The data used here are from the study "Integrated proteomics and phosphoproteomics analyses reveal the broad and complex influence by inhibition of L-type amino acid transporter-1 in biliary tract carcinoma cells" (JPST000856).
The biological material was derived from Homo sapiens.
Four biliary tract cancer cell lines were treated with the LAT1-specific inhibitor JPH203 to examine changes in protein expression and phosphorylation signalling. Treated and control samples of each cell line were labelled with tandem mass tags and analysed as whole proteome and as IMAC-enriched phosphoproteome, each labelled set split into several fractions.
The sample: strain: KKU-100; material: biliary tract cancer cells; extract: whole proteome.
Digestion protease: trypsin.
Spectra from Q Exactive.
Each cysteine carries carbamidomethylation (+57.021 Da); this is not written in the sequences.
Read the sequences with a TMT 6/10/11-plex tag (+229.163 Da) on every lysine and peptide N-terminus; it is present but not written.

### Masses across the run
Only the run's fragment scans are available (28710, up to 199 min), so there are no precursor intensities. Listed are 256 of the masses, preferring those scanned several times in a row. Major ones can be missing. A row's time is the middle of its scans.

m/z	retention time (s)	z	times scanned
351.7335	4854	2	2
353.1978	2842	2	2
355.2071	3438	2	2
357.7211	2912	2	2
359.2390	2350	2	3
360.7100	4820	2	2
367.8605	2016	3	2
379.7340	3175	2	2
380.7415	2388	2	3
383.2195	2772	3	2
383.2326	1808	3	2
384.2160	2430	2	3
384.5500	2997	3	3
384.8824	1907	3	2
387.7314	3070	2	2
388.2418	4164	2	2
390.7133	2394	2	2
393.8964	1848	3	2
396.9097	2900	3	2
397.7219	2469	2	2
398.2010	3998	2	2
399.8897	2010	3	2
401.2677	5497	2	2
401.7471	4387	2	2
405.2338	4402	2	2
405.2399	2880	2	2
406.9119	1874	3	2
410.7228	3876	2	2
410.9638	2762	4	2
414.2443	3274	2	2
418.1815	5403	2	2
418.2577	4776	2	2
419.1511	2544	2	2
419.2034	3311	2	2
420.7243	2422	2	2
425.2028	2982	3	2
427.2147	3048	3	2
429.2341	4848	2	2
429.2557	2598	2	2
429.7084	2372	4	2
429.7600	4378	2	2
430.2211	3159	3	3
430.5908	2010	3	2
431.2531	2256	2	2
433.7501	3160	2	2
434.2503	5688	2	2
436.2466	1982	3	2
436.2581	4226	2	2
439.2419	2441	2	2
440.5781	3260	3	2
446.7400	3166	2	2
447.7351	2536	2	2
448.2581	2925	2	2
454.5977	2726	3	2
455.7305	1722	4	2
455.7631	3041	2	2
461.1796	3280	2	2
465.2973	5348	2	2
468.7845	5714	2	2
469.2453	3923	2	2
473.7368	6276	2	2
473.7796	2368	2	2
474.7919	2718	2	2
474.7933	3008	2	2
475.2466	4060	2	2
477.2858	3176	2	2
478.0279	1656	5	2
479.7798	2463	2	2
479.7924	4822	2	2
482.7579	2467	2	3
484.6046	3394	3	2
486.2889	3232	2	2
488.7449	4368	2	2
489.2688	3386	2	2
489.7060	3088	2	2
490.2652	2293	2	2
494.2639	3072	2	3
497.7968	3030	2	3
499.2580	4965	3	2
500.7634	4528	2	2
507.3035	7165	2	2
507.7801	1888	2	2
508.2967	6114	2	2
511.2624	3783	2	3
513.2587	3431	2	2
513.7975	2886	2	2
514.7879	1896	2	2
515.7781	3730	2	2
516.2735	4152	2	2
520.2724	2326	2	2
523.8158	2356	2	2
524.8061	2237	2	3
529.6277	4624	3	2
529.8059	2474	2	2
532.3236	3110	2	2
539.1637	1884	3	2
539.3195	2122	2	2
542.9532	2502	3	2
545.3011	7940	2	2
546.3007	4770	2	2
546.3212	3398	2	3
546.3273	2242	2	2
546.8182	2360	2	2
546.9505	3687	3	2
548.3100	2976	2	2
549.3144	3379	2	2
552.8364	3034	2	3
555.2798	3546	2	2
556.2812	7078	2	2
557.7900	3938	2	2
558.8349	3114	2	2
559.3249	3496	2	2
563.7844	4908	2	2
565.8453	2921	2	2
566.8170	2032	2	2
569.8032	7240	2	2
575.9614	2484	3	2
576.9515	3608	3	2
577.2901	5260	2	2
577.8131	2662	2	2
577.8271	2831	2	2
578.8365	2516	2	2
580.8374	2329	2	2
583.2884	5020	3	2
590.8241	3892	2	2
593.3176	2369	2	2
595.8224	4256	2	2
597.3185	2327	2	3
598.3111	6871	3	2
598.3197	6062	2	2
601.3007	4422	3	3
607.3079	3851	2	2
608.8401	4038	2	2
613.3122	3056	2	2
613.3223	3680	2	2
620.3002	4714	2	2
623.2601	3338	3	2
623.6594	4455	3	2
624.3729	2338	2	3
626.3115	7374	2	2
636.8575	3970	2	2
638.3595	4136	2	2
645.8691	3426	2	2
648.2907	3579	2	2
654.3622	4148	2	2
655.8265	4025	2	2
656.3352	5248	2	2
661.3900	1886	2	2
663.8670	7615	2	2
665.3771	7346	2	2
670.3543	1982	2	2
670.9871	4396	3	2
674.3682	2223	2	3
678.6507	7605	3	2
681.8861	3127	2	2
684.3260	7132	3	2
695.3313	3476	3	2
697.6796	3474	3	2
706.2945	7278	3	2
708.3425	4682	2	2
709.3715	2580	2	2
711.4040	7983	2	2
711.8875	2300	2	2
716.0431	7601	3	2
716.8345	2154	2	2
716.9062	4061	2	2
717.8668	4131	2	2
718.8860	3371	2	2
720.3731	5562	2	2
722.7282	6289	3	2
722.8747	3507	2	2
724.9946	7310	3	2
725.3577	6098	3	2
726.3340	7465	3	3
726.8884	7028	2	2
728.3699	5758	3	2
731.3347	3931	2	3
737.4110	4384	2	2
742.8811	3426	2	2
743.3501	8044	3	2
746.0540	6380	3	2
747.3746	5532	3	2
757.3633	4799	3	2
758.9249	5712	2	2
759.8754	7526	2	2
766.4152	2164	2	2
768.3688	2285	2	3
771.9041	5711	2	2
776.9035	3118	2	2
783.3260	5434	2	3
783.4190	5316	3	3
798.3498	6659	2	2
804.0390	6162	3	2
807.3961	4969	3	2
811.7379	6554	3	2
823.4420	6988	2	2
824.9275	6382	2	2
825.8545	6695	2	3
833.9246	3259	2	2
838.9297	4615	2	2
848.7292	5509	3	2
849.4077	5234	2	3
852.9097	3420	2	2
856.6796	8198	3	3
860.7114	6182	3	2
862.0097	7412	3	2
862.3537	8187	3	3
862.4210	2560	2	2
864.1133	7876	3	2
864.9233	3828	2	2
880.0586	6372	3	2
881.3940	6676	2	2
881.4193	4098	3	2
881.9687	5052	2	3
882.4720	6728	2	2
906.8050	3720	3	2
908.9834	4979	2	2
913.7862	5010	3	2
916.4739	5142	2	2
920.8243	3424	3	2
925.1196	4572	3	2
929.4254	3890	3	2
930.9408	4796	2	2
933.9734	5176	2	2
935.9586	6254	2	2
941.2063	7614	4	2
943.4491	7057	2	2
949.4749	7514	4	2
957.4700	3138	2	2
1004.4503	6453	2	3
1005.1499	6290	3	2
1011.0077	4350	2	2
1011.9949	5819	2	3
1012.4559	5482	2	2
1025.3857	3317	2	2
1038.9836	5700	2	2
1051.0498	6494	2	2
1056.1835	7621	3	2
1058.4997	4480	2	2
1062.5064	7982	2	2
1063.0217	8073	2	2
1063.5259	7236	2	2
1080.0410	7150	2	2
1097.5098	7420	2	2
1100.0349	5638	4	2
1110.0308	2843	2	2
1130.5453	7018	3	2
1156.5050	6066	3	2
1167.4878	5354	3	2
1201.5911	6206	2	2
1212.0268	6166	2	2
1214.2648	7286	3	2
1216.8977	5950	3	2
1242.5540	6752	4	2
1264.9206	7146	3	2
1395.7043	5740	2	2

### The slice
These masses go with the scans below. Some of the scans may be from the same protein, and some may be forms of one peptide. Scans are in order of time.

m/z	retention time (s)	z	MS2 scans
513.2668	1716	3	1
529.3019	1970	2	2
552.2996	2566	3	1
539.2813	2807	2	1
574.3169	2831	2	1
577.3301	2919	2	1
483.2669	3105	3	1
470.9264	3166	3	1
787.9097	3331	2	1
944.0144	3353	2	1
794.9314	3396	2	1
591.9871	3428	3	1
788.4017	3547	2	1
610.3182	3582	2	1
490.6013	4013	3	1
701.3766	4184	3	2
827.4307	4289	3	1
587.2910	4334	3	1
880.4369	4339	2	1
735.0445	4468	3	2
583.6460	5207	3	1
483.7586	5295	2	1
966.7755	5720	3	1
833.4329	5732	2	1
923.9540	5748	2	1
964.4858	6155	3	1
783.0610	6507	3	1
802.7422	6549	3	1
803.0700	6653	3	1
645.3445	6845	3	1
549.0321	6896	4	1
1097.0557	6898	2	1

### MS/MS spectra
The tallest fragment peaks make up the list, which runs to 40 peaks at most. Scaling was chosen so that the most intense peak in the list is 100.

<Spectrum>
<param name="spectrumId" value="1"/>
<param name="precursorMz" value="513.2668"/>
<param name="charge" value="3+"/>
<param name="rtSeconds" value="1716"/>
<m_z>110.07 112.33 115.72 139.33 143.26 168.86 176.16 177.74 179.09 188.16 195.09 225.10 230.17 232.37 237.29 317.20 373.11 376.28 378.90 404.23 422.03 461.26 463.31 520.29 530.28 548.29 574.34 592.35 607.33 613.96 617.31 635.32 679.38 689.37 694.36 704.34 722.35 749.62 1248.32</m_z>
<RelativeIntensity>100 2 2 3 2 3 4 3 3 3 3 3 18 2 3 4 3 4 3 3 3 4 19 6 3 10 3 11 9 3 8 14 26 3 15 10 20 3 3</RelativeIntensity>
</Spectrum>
Proposed sequence: SSGSSSHSESK (99%)
Source protein: HMG domain-containing protein 4 (HMGXB4, Q9UGU5)
Fragment ions:
376.28,y1
463.31,y2
592.35,y3
679.38,y4
317.20,b1
404.23,b2
461.26,b3
548.29,b4
635.32,b5
722.35,b6
574.34,y3-H2O
530.28,b4-H2O
617.31,b5-H2O
704.34,b6-H2O
520.29,a4
607.33,a5
694.36,a6
225.10,int SH
110.07,H immonium
230.17,cleaved tag

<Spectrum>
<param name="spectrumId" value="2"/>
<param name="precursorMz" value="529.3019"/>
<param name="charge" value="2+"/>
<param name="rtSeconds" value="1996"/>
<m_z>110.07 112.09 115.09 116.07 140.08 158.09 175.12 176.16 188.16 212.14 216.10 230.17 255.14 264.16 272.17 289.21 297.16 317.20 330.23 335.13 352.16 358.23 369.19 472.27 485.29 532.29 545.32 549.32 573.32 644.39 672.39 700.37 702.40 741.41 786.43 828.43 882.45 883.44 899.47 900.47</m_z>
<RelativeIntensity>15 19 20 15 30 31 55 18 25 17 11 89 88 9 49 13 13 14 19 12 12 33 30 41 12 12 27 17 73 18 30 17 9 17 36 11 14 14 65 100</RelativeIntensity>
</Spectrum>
Proposed sequence: QNTVNPR (99%)
Source protein: Elongator complex protein 2 (ELP2, Q6IA86)
Fragment ions:
175.12,y1
272.17,y2
485.29,y4
700.37,y6
358.23,b1
472.27,b2
573.32,b3
672.39,b4
786.43,b5
158.09,y1-NH3
255.14,y2-NH3
369.19,y3-NH3
330.23,a1
545.32,a3
644.39,a4
216.10,int NT
112.09,R-NH3 immonium
230.17,cleaved tag

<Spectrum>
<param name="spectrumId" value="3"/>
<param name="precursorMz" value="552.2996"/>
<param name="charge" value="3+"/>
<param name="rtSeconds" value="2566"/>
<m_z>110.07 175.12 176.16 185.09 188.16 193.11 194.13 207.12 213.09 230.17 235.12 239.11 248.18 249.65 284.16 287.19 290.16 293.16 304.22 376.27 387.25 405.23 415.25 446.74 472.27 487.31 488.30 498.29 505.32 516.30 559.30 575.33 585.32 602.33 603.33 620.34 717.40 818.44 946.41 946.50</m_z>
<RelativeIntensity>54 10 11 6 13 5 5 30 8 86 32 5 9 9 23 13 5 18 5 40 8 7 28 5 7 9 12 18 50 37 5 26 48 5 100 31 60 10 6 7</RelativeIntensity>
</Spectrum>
Proposed sequence: GQTSPHTPN(+0.98)EK (99%)
Source protein: Prolyl 3-hydroxylase 1 (P3H1, Q32P28)
Fragment ions:
376.27,y1
505.32,y2
620.34,y3
717.40,y4
818.44,y5
287.19,b1
415.25,b2
516.30,b3
603.33,b4
487.31,y2-H2O
602.33,y3-H2O
498.29,b3-H2O
585.32,b4-H2O
387.25,a2
488.30,a3
575.33,a4
185.09,int SP
207.12,int PH-CO
213.09,int PN(+0.98)
235.12,int PH
239.11,int HT
110.07,H immonium
230.17,cleaved tag

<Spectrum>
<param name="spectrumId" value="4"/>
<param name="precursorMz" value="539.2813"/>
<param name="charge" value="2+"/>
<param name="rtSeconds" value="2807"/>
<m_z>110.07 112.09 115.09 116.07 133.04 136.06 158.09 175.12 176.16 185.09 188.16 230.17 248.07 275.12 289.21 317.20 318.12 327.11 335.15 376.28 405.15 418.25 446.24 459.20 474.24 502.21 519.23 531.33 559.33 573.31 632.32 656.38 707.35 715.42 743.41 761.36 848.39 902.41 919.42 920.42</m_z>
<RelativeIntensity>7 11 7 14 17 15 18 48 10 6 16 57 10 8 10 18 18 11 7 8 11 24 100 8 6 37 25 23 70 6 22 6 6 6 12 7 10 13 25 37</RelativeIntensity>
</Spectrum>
Proposed sequence: SELPSCR (99%)
Source protein: Echinoderm microtubule-associated protein-like 2 (EML2, O95834)
Fragment ions:
175.12,y1
335.15,y2
519.23,y4
632.32,y5
761.36,y6
317.20,b1
446.24,b2
559.33,b3
656.38,b4
743.41,b5
158.09,y1-NH3
318.12,y2-NH3
405.15,y3-NH3
502.21,y4-NH3
289.21,a1
418.25,a2
531.33,a3
715.42,a5
185.09,int PS
248.07,int SC
112.09,R-NH3 immonium
133.04,C(cam) immonium
230.17,cleaved tag

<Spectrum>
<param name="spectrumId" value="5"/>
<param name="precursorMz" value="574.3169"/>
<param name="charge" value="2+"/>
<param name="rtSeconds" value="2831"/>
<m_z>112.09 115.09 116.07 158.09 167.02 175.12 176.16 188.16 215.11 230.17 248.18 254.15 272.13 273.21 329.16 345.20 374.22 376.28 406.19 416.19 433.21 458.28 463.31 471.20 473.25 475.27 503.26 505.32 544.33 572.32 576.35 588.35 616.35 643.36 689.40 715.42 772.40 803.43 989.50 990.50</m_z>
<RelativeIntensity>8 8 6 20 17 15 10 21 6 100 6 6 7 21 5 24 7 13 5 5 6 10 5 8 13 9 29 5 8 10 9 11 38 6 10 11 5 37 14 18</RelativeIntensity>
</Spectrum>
Proposed sequence: DGTLVSGGGR (98%)
Source protein: Echinoderm microtubule-associated protein-like 2 (EML2, O95834)
Fragment ions:
175.12,y1
433.21,y5
803.43,y9
345.20,b1
503.26,b3
616.35,b4
715.42,b5
158.09,y1-NH3
215.11,y2-NH3
272.13,y3-NH3
329.16,y4-NH3
416.19,y5-NH3
374.22,a2
475.27,a3
588.35,a4
112.09,R-NH3 immonium
230.17,cleaved tag

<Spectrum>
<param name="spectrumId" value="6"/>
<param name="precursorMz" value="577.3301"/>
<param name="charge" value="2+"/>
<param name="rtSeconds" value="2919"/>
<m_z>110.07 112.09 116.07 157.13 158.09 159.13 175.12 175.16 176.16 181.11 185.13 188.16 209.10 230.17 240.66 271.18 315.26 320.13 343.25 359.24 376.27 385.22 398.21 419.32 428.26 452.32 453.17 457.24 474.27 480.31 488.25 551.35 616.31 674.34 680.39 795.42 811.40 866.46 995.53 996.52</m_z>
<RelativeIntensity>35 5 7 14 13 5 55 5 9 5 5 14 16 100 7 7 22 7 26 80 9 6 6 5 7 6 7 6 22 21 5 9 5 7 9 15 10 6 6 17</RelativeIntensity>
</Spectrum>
Proposed sequence: IHAEN(+0.98)AIR (99%)
Source protein: Charged multivesicular body protein 1b (CHMP1B, Q7LBR1)
Fragment ions:
175.12,y1
359.24,y3
474.27,y4
674.34,y6
811.40,y7
343.25,b1
480.31,b2
551.35,b3
680.39,b4
795.42,b5
398.21,b5(2+)
866.46,b6
158.09,y1-NH3
271.18,y2-NH3
457.24,y4-NH3
315.26,a1
452.32,a2
157.13,int AI-CO
181.11,int HA-CO
185.13,int AI
209.10,int HA
453.17,int HAEN(+0.98)
110.07,H immonium
112.09,R-NH3 immonium
230.17,cleaved tag

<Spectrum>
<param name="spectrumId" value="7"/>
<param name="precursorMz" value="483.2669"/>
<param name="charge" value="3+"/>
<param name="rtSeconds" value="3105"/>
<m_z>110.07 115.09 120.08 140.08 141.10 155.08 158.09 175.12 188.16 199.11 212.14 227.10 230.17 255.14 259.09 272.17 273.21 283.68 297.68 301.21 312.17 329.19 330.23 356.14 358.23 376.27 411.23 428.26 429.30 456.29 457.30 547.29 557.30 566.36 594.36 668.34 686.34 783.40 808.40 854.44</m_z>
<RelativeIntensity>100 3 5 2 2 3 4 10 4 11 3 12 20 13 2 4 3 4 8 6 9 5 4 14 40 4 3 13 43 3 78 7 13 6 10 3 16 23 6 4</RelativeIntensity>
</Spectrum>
Proposed sequence: AGVHAPEEVGPR (99%)
Source protein: Vacuolar ATPase assembly protein VMA22 (VMA22, Q96NT0)
Fragment ions:
175.12,y1
272.17,y2
329.19,y3
428.26,y4
557.30,y5
686.34,y6
783.40,y7
854.44,y8
301.21,b1
358.23,b2
457.30,b3
594.36,b4
297.68,b4(2+)
158.09,y1-NH3
255.14,y2-NH3
312.17,y3-NH3
411.23,y4-NH3
668.34,y6-H2O
273.21,a1
330.23,a2
429.30,a3
566.36,a4
155.08,int GP
199.11,int PE-CO
227.10,int PE
259.09,int EE
356.14,int PEE
110.07,H immonium
230.17,cleaved tag

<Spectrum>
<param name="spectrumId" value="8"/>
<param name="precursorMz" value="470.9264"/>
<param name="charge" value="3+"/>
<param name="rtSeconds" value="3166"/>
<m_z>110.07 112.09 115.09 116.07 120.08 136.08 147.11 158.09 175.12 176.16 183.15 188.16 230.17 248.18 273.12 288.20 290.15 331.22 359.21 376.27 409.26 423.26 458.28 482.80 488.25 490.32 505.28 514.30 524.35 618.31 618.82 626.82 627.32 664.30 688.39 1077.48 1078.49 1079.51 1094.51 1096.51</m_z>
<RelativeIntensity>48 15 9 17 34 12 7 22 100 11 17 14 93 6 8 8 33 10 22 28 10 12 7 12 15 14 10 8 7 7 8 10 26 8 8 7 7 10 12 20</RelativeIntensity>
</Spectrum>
Proposed sequence: EEKFEDR (99%)
Source protein: Heat shock protein 75 kDa, mitochondrial (TRAP1, Q12931)
Fragment ions:
175.12,y1
290.15,y2
359.21,b1
488.25,b2
423.26,b3(2+)
618.82,b6(2+)
158.09,y1-NH3
273.12,y2-NH3
331.22,a1
112.09,R-NH3 immonium
120.08,F immonium
230.17,cleaved tag

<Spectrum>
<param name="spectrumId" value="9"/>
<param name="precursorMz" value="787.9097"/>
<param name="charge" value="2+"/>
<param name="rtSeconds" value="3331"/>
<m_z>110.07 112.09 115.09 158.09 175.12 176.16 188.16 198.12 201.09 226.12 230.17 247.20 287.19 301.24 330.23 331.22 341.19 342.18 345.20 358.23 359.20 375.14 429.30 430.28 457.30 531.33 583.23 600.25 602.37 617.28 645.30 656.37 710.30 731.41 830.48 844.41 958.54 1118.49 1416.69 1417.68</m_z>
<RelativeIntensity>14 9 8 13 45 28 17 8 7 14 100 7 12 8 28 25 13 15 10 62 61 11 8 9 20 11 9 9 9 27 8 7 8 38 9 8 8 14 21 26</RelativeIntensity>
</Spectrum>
Proposed sequence: TVTAEVQPQCGR (99%)
Source protein: Prolyl 3-hydroxylase 1 (P3H1, Q32P28)
Fragment ions:
175.12,y1
617.28,y5
844.41,y7
331.22,b1
430.28,b2
531.33,b3
602.37,b4
731.41,b5
830.48,b6
958.54,b7
158.09,y1-NH3
375.14,y3-NH3
600.25,y5-NH3
112.09,R-NH3 immonium
230.17,cleaved tag

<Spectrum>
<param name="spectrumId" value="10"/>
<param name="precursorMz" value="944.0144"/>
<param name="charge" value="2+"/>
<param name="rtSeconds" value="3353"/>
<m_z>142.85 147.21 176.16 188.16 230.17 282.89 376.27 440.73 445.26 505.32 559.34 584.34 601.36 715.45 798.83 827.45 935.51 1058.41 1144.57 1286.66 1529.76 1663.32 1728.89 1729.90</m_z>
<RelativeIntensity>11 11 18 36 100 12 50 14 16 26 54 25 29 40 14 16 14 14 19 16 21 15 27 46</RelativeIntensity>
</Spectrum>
Proposed sequence: SQRPEESEPLEK (99%)
Source protein: 5'-nucleotidase domain-containing protein 1 (NT5DC1, Q5TFE4)
Fragment ions:
376.27,y1
505.32,y2
715.45,y4
1286.66,y9
445.26,b2
601.36,b3
827.45,b5
584.34,b3-NH3
935.51,p-NH3(2+)
230.17,cleaved tag

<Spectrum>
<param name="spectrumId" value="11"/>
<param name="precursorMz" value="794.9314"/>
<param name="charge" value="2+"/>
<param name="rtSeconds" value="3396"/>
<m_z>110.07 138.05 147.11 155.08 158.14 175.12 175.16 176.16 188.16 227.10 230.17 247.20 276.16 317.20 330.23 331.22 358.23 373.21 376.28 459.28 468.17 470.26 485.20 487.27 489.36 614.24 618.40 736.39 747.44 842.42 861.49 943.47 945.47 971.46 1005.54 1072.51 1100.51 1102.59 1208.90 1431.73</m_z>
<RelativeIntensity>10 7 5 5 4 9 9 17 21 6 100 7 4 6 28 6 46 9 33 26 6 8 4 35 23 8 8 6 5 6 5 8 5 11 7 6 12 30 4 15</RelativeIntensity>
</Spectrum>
Proposed sequence: QEPGSNEEIK (99%)
Source protein: Phospholipid hydroperoxide glutathione peroxidase GPX4 (GPX4, P36969)
Fragment ions:
376.28,y1
489.36,y2
618.40,y3
747.44,y4
861.49,y5
1005.54,y7
1102.59,y8
358.23,b1
487.27,b2
842.42,b6
971.46,b7
1100.51,b8
330.23,a1
459.28,a2
943.47,a7
1072.51,a8
155.08,int PG
227.10,int EP
485.20,int PGSNE
614.24,int PGSNEE
230.17,cleaved tag

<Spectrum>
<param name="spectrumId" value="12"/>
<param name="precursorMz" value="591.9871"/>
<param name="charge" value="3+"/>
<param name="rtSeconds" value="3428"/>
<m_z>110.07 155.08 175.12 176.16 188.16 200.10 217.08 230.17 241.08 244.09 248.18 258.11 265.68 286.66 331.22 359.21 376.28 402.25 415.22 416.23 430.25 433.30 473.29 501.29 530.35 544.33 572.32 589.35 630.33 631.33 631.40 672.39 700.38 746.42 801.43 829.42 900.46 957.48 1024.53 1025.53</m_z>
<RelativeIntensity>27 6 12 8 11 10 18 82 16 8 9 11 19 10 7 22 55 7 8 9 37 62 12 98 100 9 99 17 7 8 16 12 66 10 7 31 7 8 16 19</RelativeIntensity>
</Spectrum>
Proposed sequence: EAAAQEAGADTPGK (99%)
Source protein: Formin-like protein 1 (FMNL1, O95466)
Fragment ions:
376.28,y1
433.30,y2
530.35,y3
265.68,y3(2+)
631.40,y4
746.42,y5
359.21,b1
430.25,b2
501.29,b3
572.32,b4
700.38,b5
829.42,b6
900.46,b7
957.48,b8
331.22,a1
402.25,a2
473.29,a3
544.33,a4
672.39,a5
801.43,a6
155.08,int PG
200.10,int AQ
217.08,int DT
244.09,int GAD
258.11,int QE
230.17,cleaved tag

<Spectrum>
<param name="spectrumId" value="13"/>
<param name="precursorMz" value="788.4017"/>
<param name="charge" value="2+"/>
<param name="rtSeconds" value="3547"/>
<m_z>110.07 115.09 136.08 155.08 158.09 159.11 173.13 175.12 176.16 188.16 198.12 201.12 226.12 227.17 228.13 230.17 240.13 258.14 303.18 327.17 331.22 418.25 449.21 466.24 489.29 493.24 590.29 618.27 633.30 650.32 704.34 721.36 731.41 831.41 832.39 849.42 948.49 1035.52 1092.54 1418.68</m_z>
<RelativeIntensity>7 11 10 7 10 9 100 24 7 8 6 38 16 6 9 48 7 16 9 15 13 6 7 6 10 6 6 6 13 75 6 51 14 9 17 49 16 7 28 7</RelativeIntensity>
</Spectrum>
Against scan 9, the neutral mass is about 0.98 Da heavier. Shared peaks include that scan's b1, b5 and y1. Shifted by that mass: that scan's y5 to 618.27.
Proposed sequence: TVTAEVQPQ(+0.98)CGR (65%)
Source protein: Prolyl 3-hydroxylase 1 (P3H1, Q32P28), if the peptide is right
Fragment ions:
175.12,y1
618.27,y5
331.22,b1
731.41,b5
158.09,y1-NH3
230.17,cleaved tag

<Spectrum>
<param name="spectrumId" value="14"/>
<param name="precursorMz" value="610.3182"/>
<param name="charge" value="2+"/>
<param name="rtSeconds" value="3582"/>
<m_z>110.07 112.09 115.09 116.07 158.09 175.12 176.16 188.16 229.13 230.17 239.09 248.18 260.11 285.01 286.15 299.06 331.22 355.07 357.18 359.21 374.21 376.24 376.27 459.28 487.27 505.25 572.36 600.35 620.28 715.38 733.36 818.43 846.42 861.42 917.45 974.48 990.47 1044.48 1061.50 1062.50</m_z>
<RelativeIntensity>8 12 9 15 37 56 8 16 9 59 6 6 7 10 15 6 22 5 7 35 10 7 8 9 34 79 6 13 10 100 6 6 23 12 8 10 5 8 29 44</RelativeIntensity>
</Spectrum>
Proposed sequence: EQLDMAGAR (99%)
Source protein: Dynactin subunit 1 (DCTN1, Q14203)
Fragment ions:
175.12,y1
374.21,y4
505.25,y5
620.28,y6
733.36,y7
861.42,y8
359.21,b1
487.27,b2
600.35,b3
715.38,b4
846.42,b5
917.45,b6
974.48,b7
158.09,y1-NH3
229.13,y2-NH3
286.15,y3-NH3
331.22,a1
459.28,a2
572.36,a3
818.43,a5
260.11,int MAG
357.18,int QLD
112.09,R-NH3 immonium
230.17,cleaved tag

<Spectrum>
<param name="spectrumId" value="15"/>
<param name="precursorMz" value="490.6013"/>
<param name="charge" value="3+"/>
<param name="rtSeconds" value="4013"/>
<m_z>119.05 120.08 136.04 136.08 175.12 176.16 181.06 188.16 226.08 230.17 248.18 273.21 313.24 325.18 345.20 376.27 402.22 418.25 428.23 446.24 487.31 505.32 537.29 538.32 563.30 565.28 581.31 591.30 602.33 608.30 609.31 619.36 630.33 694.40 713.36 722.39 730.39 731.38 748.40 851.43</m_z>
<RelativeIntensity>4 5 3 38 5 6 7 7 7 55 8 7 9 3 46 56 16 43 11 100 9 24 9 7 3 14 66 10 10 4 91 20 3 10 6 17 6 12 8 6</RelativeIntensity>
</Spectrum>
Proposed sequence: DTYIENEK (99%)
Source protein: Dolichyl-diphosphooligosaccharide--protein glycosyltransferase subunit 1 (RPN1, P04843)
Fragment ions:
376.27,y1
505.32,y2
619.36,y3
748.40,y4
563.30,y7(2+)
345.20,b1
446.24,b2
609.31,b3
722.39,b4
851.43,b5
487.31,y2-H2O
602.33,y3-NH3
730.39,y4-H2O
731.38,y4-NH3
428.23,b2-H2O
591.30,b3-H2O
418.25,a2
581.31,a3
694.40,a4
136.08,Y immonium
230.17,cleaved tag

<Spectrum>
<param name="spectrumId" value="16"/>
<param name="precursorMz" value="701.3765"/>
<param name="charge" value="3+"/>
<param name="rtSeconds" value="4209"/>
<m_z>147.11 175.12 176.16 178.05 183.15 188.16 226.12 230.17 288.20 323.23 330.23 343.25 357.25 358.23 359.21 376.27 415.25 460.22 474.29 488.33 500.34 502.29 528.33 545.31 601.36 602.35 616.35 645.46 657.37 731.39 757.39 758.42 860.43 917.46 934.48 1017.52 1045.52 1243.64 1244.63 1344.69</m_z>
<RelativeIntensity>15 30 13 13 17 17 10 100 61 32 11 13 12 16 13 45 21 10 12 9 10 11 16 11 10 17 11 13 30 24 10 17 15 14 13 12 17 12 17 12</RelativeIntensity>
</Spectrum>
Proposed sequence: QGIETPEDQN(+0.98)DLRK (80%); alternatively QGIETPEDQ(+0.98)NDLRK (20%)
Source protein: Splicing factor 1 (SF1, Q15637)
Fragment ions, assuming the first:
376.27,y1
645.46,y3
323.23,y3(2+)
502.29,y6(2+)
1344.69,y9
358.23,b1
415.25,b2
528.33,b3
657.37,b4
758.42,b5
330.23,a1
500.34,a3
230.17,cleaved tag

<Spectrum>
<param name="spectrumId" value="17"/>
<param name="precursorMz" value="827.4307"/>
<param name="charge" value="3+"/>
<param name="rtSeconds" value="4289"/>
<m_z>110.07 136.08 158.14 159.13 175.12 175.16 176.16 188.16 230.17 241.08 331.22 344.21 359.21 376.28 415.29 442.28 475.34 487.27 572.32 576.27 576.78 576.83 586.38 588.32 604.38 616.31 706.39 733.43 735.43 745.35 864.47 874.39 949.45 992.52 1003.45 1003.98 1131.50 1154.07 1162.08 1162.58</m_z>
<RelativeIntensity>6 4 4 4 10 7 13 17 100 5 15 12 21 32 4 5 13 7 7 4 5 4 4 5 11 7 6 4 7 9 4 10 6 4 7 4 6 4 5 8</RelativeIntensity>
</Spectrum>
Proposed sequence: EQEEEEQKQEMEVK (99%)
Source protein: Pinin (PNN, Q9H307)
Fragment ions:
376.28,y1
475.34,y2
604.38,y3
735.43,y4
864.47,y5
992.52,y6
359.21,b1
487.27,b2
616.31,b3
745.35,b4
874.39,b5
1003.45,b6
1131.50,b7
586.38,y3-H2O
331.22,a1
588.32,a3
230.17,cleaved tag

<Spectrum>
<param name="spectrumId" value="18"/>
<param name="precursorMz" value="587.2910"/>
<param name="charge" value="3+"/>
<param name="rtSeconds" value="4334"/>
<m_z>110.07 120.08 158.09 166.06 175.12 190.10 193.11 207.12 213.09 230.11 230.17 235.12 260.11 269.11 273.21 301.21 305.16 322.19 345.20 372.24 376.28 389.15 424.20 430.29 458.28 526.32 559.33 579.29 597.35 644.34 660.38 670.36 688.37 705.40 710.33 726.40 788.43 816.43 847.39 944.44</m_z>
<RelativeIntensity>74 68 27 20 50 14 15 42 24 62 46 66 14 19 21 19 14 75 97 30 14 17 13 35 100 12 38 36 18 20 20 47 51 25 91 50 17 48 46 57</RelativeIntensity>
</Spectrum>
Proposed sequence: DLETQPHMQEFR (95%)
Source protein: Prolyl 3-hydroxylase 1 (P3H1, Q32P28)
Fragment ions:
175.12,y1
322.19,y2
579.29,y4
710.33,y5
847.39,y6
424.20,y6(2+)
944.44,y7
345.20,b1
458.28,b2
688.37,b4
816.43,b5
158.09,y1-NH3
305.16,y2-NH3
670.36,b4-H2O
430.29,a2
559.33,a3
660.38,a4
788.43,a5
207.12,int PH-CO
230.11,int TQ
235.12,int PH
260.11,int MQ
269.11,int HM
389.15,int MQE
110.07,H immonium
120.08,F immonium
230.17,cleaved tag

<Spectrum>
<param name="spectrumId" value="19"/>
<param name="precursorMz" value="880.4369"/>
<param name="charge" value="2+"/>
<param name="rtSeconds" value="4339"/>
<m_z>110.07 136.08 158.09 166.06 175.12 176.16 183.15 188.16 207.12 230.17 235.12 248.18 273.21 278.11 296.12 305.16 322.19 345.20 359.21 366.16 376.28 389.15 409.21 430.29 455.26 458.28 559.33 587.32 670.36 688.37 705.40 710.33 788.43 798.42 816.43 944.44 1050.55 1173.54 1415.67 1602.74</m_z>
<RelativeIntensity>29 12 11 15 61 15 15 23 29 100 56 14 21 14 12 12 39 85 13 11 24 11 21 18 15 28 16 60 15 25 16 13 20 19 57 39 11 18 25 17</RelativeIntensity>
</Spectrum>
The same neutral mass as scan 18, in a different charge state and at about the same time. Shared peaks include that scan's b1, b2, b4, b5, y1, y2, y5 and y7.
Proposed sequence: DLETQPHMQEFR (99%)
Source protein: Prolyl 3-hydroxylase 1 (P3H1, Q32P28)
Fragment ions:
175.12,y1
322.19,y2
710.33,y5
944.44,y7
1173.54,y9
1415.67,y11
345.20,b1
458.28,b2
587.32,b3
688.37,b4
816.43,b5
1050.55,b7
158.09,y1-NH3
305.16,y2-NH3
670.36,b4-H2O
798.42,b5-H2O
430.29,a2
559.33,a3
788.43,a5
207.12,int PH-CO
235.12,int PH
366.16,int PHM
389.15,int MQE
110.07,H immonium
230.17,cleaved tag

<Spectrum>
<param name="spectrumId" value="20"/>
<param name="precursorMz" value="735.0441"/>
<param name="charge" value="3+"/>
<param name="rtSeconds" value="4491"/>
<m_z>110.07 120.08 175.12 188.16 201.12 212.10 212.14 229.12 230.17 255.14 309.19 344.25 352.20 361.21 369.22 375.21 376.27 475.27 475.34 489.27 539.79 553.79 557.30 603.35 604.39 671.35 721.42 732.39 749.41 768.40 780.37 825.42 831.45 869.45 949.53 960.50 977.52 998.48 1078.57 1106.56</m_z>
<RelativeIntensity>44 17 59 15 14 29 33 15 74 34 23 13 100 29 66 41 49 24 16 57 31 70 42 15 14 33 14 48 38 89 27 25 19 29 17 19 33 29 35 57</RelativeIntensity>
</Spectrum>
Proposed sequence: RSFEVEEVETPNSTPPR (99%)
Source protein: Septin-9 (SEPTIN9, Q9UHD8)
Fragment ions:
175.12,y1
369.22,y3
557.30,y5
671.35,y6
768.40,y7
869.45,y8
998.48,y9
749.41,b4
375.21,b4(2+)
977.52,b6
489.27,b6(2+)
1106.56,b7
553.79,b7(2+)
255.14,y2-NH3
352.20,y3-NH3
732.39,b4-NH3
831.45,b5-NH3
960.50,b6-NH3
721.42,a4
949.53,a6
1078.57,a7
201.12,int EV-CO
212.10,int PN
229.12,int EV
120.08,F immonium
230.17,cleaved tag

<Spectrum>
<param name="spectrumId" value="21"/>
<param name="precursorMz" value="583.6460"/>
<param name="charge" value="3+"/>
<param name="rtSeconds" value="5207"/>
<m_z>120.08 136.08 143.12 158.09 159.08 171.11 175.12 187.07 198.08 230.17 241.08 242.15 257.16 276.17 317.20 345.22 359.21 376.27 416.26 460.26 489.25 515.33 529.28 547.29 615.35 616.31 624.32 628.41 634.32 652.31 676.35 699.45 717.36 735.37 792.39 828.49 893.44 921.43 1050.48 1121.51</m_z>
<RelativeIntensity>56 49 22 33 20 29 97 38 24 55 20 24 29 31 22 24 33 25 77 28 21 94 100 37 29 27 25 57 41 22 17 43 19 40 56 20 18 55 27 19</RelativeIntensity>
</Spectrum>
Proposed sequence: ETSSTGEEALVAAVR (99%)
Source protein: Nucleolar protein 6 (NOL6, Q9H6R4)
Fragment ions:
175.12,y1
345.22,y3
416.26,y4
515.33,y5
628.41,y6
699.45,y7
828.49,y8
359.21,b1
460.26,b2
547.29,b3
634.32,b4
735.37,b5
792.39,b6
921.43,b7
1050.48,b8
1121.51,b9
158.09,y1-NH3
257.16,y2-NH3
529.28,b3-H2O
616.31,b4-H2O
717.36,b5-H2O
893.44,a7
143.12,int VA-CO
159.08,int TG
171.11,int VA
187.07,int GE
242.15,int VAA
230.17,cleaved tag

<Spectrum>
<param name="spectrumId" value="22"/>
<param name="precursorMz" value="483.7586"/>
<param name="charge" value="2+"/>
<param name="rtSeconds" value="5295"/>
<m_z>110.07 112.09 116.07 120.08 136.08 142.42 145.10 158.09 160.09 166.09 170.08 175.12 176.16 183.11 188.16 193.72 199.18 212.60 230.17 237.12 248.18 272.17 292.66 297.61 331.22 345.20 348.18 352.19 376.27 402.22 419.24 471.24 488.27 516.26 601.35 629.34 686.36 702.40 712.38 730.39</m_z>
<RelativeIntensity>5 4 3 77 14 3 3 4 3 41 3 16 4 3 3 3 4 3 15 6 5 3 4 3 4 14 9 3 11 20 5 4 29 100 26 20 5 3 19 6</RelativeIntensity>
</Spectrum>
Proposed sequence: N(+0.98)GNLTAF (99%)
Source protein: Magnesium transporter NIPA2 (NIPA2, Q8N8Q9)
Fragment ions:
166.09,y1
237.12,y2
345.20,b1
402.22,b2
516.26,b3
629.34,b4
730.39,b5
712.38,b5-H2O
488.27,a3
601.35,a4
120.08,F immonium
230.17,cleaved tag

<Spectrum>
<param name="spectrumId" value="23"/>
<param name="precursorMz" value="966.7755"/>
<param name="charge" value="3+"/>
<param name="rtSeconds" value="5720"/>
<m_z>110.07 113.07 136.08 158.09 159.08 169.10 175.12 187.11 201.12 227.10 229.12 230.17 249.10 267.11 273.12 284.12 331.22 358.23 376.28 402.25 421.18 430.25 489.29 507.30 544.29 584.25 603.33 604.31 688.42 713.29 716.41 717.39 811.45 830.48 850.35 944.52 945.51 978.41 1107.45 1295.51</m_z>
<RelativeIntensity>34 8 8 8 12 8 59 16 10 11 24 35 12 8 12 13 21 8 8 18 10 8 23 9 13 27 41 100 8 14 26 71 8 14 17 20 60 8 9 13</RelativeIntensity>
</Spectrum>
Proposed sequence: TASN(+0.98)IIDVSAADSQGMEQHEYMDR (95%)
Source protein: Ragulator complex protein LAMTOR1 (LAMTOR1, Q6IAA8)
Fragment ions:
175.12,y1
421.18,y3
584.25,y4
713.29,y5
850.35,y6
978.41,y7
1107.45,y8
1295.51,y10
331.22,b1
402.25,b2
489.29,b3
604.31,b4
717.39,b5
830.48,b6
945.51,b7
158.09,y1-NH3
273.12,y2-NH3
159.08,int AS
169.10,int VS-H2O
187.11,int VS
201.12,int N(+0.98)I-CO
229.12,int N(+0.98)I
249.10,int HE-H2O
267.11,int HE
110.07,H immonium
136.08,Y immonium
230.17,cleaved tag

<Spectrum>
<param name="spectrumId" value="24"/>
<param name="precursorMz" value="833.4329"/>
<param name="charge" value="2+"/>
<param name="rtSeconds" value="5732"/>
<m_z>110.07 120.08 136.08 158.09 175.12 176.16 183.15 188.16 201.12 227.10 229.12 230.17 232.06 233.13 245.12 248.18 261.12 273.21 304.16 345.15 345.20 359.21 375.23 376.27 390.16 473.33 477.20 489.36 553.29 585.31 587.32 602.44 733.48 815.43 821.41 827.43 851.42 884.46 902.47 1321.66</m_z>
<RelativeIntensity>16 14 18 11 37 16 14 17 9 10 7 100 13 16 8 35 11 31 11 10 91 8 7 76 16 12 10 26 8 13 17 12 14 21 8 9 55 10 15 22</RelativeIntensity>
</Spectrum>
Proposed sequence: N(+0.98)IEIDSPYEISR (99%)
Source protein: Dolichyl-diphosphooligosaccharide--protein glycosyltransferase subunit 1 (RPN1, P04843)
Fragment ions:
175.12,y1
375.23,y3
851.42,y7
1321.66,y11
345.20,b1
587.32,b3
815.43,b5
902.47,b6
158.09,y1-NH3
245.12,y2-NH3
884.46,b6-H2O
390.16,int PYE
477.20,int SPYE
136.08,Y immonium
230.17,cleaved tag

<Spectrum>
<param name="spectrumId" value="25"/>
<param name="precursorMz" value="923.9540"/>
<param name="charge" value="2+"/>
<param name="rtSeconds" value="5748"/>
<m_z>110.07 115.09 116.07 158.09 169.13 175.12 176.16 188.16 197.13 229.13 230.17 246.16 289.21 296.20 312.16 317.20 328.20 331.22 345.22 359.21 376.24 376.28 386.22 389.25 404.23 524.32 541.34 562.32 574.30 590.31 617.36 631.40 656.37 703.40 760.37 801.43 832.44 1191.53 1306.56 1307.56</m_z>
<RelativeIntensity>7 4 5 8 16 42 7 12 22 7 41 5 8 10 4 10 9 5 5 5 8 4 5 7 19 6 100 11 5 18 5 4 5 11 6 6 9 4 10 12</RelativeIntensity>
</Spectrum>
Proposed sequence: SSWLEEDDDPVVAR (99%)
Source protein: Prolyl 4-hydroxylase subunit alpha-2 (P4HA2, O15460)
Fragment ions:
175.12,y1
246.16,y2
345.22,y3
541.34,y5
656.37,y6
317.20,b1
404.23,b2
590.31,b3
703.40,b4
832.44,b5
1191.53,b8
1306.56,b9
158.09,y1-NH3
229.13,y2-NH3
328.20,y3-NH3
524.32,y5-NH3
386.22,b2-H2O
289.21,a1
376.24,a2
562.32,a3
169.13,int PV-CO
197.13,int PV
296.20,int PVV
312.16,int DPV
230.17,cleaved tag
1307.56,b9 M+1
Probable co-eluting peptide: EQSLNVSQDLDTIR [z=2] - y3 389.25, b3 574.30, y5 617.36, b5 801.43

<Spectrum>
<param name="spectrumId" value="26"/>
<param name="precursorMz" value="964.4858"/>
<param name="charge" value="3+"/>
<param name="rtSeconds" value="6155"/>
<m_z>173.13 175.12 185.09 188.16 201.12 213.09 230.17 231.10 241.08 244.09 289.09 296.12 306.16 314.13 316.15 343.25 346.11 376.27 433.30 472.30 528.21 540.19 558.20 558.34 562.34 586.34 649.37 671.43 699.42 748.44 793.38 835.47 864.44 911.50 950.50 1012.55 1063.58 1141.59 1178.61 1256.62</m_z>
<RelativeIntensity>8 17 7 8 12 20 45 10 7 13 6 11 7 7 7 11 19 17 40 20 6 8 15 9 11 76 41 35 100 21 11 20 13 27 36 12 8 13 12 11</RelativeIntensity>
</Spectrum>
Proposed sequence: not identified

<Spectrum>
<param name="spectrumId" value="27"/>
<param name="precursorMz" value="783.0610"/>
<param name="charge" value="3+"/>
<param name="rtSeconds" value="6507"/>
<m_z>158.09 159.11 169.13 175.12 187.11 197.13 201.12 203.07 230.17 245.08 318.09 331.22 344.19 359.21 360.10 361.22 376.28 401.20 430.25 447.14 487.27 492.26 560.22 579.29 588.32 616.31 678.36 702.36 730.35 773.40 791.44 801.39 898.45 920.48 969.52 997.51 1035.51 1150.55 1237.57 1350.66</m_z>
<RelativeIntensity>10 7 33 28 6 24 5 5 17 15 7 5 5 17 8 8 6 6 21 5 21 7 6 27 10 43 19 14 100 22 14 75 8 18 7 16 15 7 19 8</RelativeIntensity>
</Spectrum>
Proposed sequence: EAGENAPVLSDDELVSMSVR (99%)
Source protein: Transcription factor MafK (MAFK, O60675)
Fragment ions:
175.12,y1
361.22,y3
492.26,y4
579.29,y5
678.36,y6
791.44,y7
920.48,y8
1035.51,y9
1150.55,y10
1237.57,y11
1350.66,y12
359.21,b1
430.25,b2
487.27,b3
616.31,b4
730.35,b5
801.39,b6
898.45,b7
997.51,b8
158.09,y1-NH3
344.19,y3-NH3
331.22,a1
588.32,a4
702.36,a5
773.40,a6
969.52,a8
159.11,int VS-CO
169.13,int PV-CO
187.11,int VS
197.13,int PV
201.12,int LS
203.07,int SD
245.08,int DE
318.09,int SDD
360.10,int DDE
447.14,int SDDE
230.17,cleaved tag

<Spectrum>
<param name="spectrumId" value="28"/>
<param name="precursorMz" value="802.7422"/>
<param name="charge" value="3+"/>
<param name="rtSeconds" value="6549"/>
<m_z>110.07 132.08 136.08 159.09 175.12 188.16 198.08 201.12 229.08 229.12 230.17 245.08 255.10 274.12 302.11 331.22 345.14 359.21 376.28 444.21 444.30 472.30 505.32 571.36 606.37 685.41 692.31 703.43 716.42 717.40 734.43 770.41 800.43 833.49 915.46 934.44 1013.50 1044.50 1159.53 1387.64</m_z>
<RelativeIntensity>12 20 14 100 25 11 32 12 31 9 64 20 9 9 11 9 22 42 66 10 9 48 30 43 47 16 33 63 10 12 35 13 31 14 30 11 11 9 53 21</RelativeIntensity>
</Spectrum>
Proposed sequence: ELVNDDEDIDWVQTEK (99%)
Source protein: Protein kinase C iota type (PRKCI, P41743)
Fragment ions:
376.28,y1
505.32,y2
606.37,y3
734.43,y4
833.49,y5
359.21,b1
472.30,b2
571.36,b3
685.41,b4
800.43,b5
915.46,b6
1044.50,b7
1159.53,b8
1387.64,b10
716.42,y4-H2O
717.40,y4-NH3
331.22,a1
444.30,a2
201.12,int DI-CO
229.12,int DI
245.08,int DE
274.12,int DW-CO
302.11,int DW
159.09,W immonium
230.17,cleaved tag

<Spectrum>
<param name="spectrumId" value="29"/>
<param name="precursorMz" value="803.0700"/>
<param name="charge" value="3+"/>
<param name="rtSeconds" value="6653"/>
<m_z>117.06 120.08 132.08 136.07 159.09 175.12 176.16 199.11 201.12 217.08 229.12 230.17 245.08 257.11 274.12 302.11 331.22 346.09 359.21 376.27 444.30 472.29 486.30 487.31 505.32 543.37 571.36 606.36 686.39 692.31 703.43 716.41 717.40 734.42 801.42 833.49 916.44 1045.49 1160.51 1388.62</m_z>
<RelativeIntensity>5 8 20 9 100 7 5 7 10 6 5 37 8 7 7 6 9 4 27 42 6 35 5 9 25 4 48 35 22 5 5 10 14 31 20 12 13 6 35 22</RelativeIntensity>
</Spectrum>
Against scan 28, the neutral mass is about 0.98 Da heavier. Shared peaks include scan 28's b1, b2, b3, y1, y2, y3, y4 and y5. Moved by the same mass: that scan's b4 to 686.39, b5 to 801.42, b6 to 916.44, b7 to 1045.49, b8 to 1160.51.
Proposed sequence: ELVN(+0.98)DDEDIDWVQTEK (99%)
Source protein: Protein kinase C iota type (PRKCI, P41743)
Fragment ions:
376.27,y1
505.32,y2
606.36,y3
734.42,y4
833.49,y5
359.21,b1
472.29,b2
571.36,b3
686.39,b4
801.42,b5
916.44,b6
1045.49,b7
1160.51,b8
1388.62,b10
487.31,y2-H2O
716.41,y4-H2O
717.40,y4-NH3
331.22,a1
444.30,a2
543.37,a3
201.12,int DI-CO
217.08,int DE-CO
229.12,int DI
245.08,int DE
274.12,int DW-CO
302.11,int DW
346.09,int N(+0.98)DD
159.09,W immonium
230.17,cleaved tag

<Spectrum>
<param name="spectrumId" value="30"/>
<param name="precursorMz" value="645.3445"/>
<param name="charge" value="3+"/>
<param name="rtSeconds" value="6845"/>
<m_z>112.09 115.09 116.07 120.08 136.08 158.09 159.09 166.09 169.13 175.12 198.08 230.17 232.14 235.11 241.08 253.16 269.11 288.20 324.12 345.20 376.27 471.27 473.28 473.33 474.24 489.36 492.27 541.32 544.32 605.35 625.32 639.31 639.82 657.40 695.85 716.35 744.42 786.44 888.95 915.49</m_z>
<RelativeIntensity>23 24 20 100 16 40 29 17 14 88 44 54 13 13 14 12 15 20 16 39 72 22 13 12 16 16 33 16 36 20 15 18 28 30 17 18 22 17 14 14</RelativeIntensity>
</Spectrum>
Proposed sequence: DFLREEEEIAAQVR (99%)
Source protein: HMG domain-containing protein 4 (HMGXB4, Q9UGU5)
Fragment ions:
175.12,y1
473.28,y4
544.32,y5
657.40,y6
786.44,y7
915.49,y8
345.20,b1
492.27,b2
605.35,b3
639.31,b8(2+)
695.85,b9(2+)
158.09,y1-NH3
744.42,b4-NH3
112.09,R-NH3 immonium
120.08,F immonium
230.17,cleaved tag
639.82,b8(2+) M+1

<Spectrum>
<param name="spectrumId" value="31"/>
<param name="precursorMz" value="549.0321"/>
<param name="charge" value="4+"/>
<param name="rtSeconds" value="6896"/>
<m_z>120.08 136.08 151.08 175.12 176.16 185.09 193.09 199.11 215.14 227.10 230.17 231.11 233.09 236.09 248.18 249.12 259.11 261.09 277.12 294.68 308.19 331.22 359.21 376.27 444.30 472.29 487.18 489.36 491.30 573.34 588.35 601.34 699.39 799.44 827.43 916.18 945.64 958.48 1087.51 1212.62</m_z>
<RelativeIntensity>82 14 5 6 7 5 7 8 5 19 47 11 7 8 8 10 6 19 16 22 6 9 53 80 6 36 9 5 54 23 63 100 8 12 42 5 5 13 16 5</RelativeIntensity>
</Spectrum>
Proposed sequence: ELEPEMEFEIEPDK (99%)
Source protein: Pinin (PNN, Q9H307)
Fragment ions:
376.27,y1
491.30,y2
588.35,y3
294.68,y3(2+)
359.21,b1
472.29,b2
601.34,b3
827.43,b5
958.48,b6
1087.51,b7
699.39,y4-H2O
331.22,a1
444.30,a2
573.34,a3
799.44,a5
199.11,int EP-CO
227.10,int EP
233.09,int EM-CO
249.12,int EF-CO
259.11,int EF-H2O
261.09,int EM
277.12,int EF
487.18,int EPEM
120.08,F immonium
230.17,cleaved tag

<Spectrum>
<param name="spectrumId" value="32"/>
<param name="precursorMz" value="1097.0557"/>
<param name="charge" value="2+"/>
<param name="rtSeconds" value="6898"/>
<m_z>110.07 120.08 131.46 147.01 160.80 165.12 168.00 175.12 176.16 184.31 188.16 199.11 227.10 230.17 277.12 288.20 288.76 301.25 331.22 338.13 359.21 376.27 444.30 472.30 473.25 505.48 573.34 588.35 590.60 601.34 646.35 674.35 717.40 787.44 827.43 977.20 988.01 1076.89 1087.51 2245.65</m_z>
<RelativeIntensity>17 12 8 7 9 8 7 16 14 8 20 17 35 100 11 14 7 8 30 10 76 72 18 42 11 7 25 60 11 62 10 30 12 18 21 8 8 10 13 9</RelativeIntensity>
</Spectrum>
The same neutral mass as scan 31, in a different charge state and at about the same time. Recurring here: that scan's b1, b2, b3, b5, b7, y1 and y3.
Proposed sequence: ELEPEMEFEIEPDK (99%)
Source protein: Pinin (PNN, Q9H307)
Fragment ions:
376.27,y1
588.35,y3
717.40,y4
359.21,b1
472.30,b2
601.34,b3
827.43,b5
1087.51,b7
331.22,a1
444.30,a2
573.34,a3
199.11,int EP-CO
227.10,int EP
277.12,int EF
120.08,F immonium
230.17,cleaved tag

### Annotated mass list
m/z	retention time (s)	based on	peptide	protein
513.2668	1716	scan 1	SSGSSSHSESK	HMGXB4
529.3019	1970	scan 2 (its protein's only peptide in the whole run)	QNTVNPR	ELP2 (rests on one peptide)
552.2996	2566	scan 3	GQTSPHTPN(+0.98)EK	P3H1
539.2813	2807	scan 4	SELPSCR	EML2
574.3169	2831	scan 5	DGTLVSGGGR	EML2
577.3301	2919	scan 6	IHAEN(+0.98)AIR	CHMP1B
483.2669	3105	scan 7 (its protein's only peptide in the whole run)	AGVHAPEEVGPR	VMA22 (rests on one peptide)
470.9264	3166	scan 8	EEKFEDR	TRAP1
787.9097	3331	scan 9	TVTAEVQPQCGR	P3H1
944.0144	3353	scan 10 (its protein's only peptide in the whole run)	SQRPEESEPLEK	NT5DC1 (rests on one peptide)
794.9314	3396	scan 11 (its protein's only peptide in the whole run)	QEPGSNEEIK	GPX4 (rests on one peptide)
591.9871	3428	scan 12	EAAAQEAGADTPGK	FMNL1
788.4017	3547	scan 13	TVTAEVQPQ(+0.98)CGR (uncertain)	P3H1, if the peptide is right
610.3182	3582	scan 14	EQLDMAGAR	DCTN1
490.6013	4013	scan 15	DTYIENEK	RPN1
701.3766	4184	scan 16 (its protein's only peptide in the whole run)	QGIETPEDQN(+0.98)DLRK (site uncertain)	SF1 (rests on one peptide)
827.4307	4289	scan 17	EQEEEEQKQEMEVK	PNN
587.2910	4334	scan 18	DLETQPHMQEFR	P3H1
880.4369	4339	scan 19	DLETQPHMQEFR	P3H1
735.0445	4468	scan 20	RSFEVEEVETPNSTPPR	SEPTIN9
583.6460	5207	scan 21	ETSSTGEEALVAAVR	NOL6
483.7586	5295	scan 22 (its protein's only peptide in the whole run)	N(+0.98)GNLTAF	NIPA2 (rests on one peptide)
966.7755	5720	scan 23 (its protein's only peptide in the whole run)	TASN(+0.98)IIDVSAADSQGMEQHEYMDR	LAMTOR1 (rests on one peptide)
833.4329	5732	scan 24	N(+0.98)IEIDSPYEISR	RPN1
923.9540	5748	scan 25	SSWLEEDDDPVVAR	P4HA2
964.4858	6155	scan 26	not assigned	-
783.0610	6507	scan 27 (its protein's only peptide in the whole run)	EAGENAPVLSDDELVSMSVR	MAFK (rests on one peptide)
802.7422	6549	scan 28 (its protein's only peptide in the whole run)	ELVNDDEDIDWVQTEK	PRKCI (rests on one peptide)
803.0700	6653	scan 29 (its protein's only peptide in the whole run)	ELVN(+0.98)DDEDIDWVQTEK	PRKCI (rests on one peptide)
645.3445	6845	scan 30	DFLREEEEIAAQVR	HMGXB4
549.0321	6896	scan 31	ELEPEMEFEIEPDK	PNN
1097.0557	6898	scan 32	ELEPEMEFEIEPDK	PNN

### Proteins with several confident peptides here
- Scans 1 and 30: 2 peptides of HMG domain-containing protein 4 (HMGXB4, Q9UGU5). These scans cover residues 39-52 and 134-144 of its 601 residues.
- Scans 3, 9, 18 and 19: 3 peptides of Prolyl 3-hydroxylase 1 (P3H1, Q32P28). These scans cover residues 199-210, 502-512 and 636-647 of its 736 residues. Scan 13 may belong here too.
- Scans 4 and 5: 2 peptides of Echinoderm microtubule-associated protein-like 2 (EML2, O95834). These scans cover residues 48-54 and 305-314 of its 649 residues.
- Scans 15 and 24: 2 peptides of Dolichyl-diphosphooligosaccharide--protein glycosyltransferase subunit 1 (RPN1, P04843). These scans cover residues 380-391 and 580-587 of its 607 residues.
- Scans 17, 31 and 32: 2 peptides of Pinin (PNN, Q9H307). These scans cover residues 352-365 and 424-437 of its 717 residues.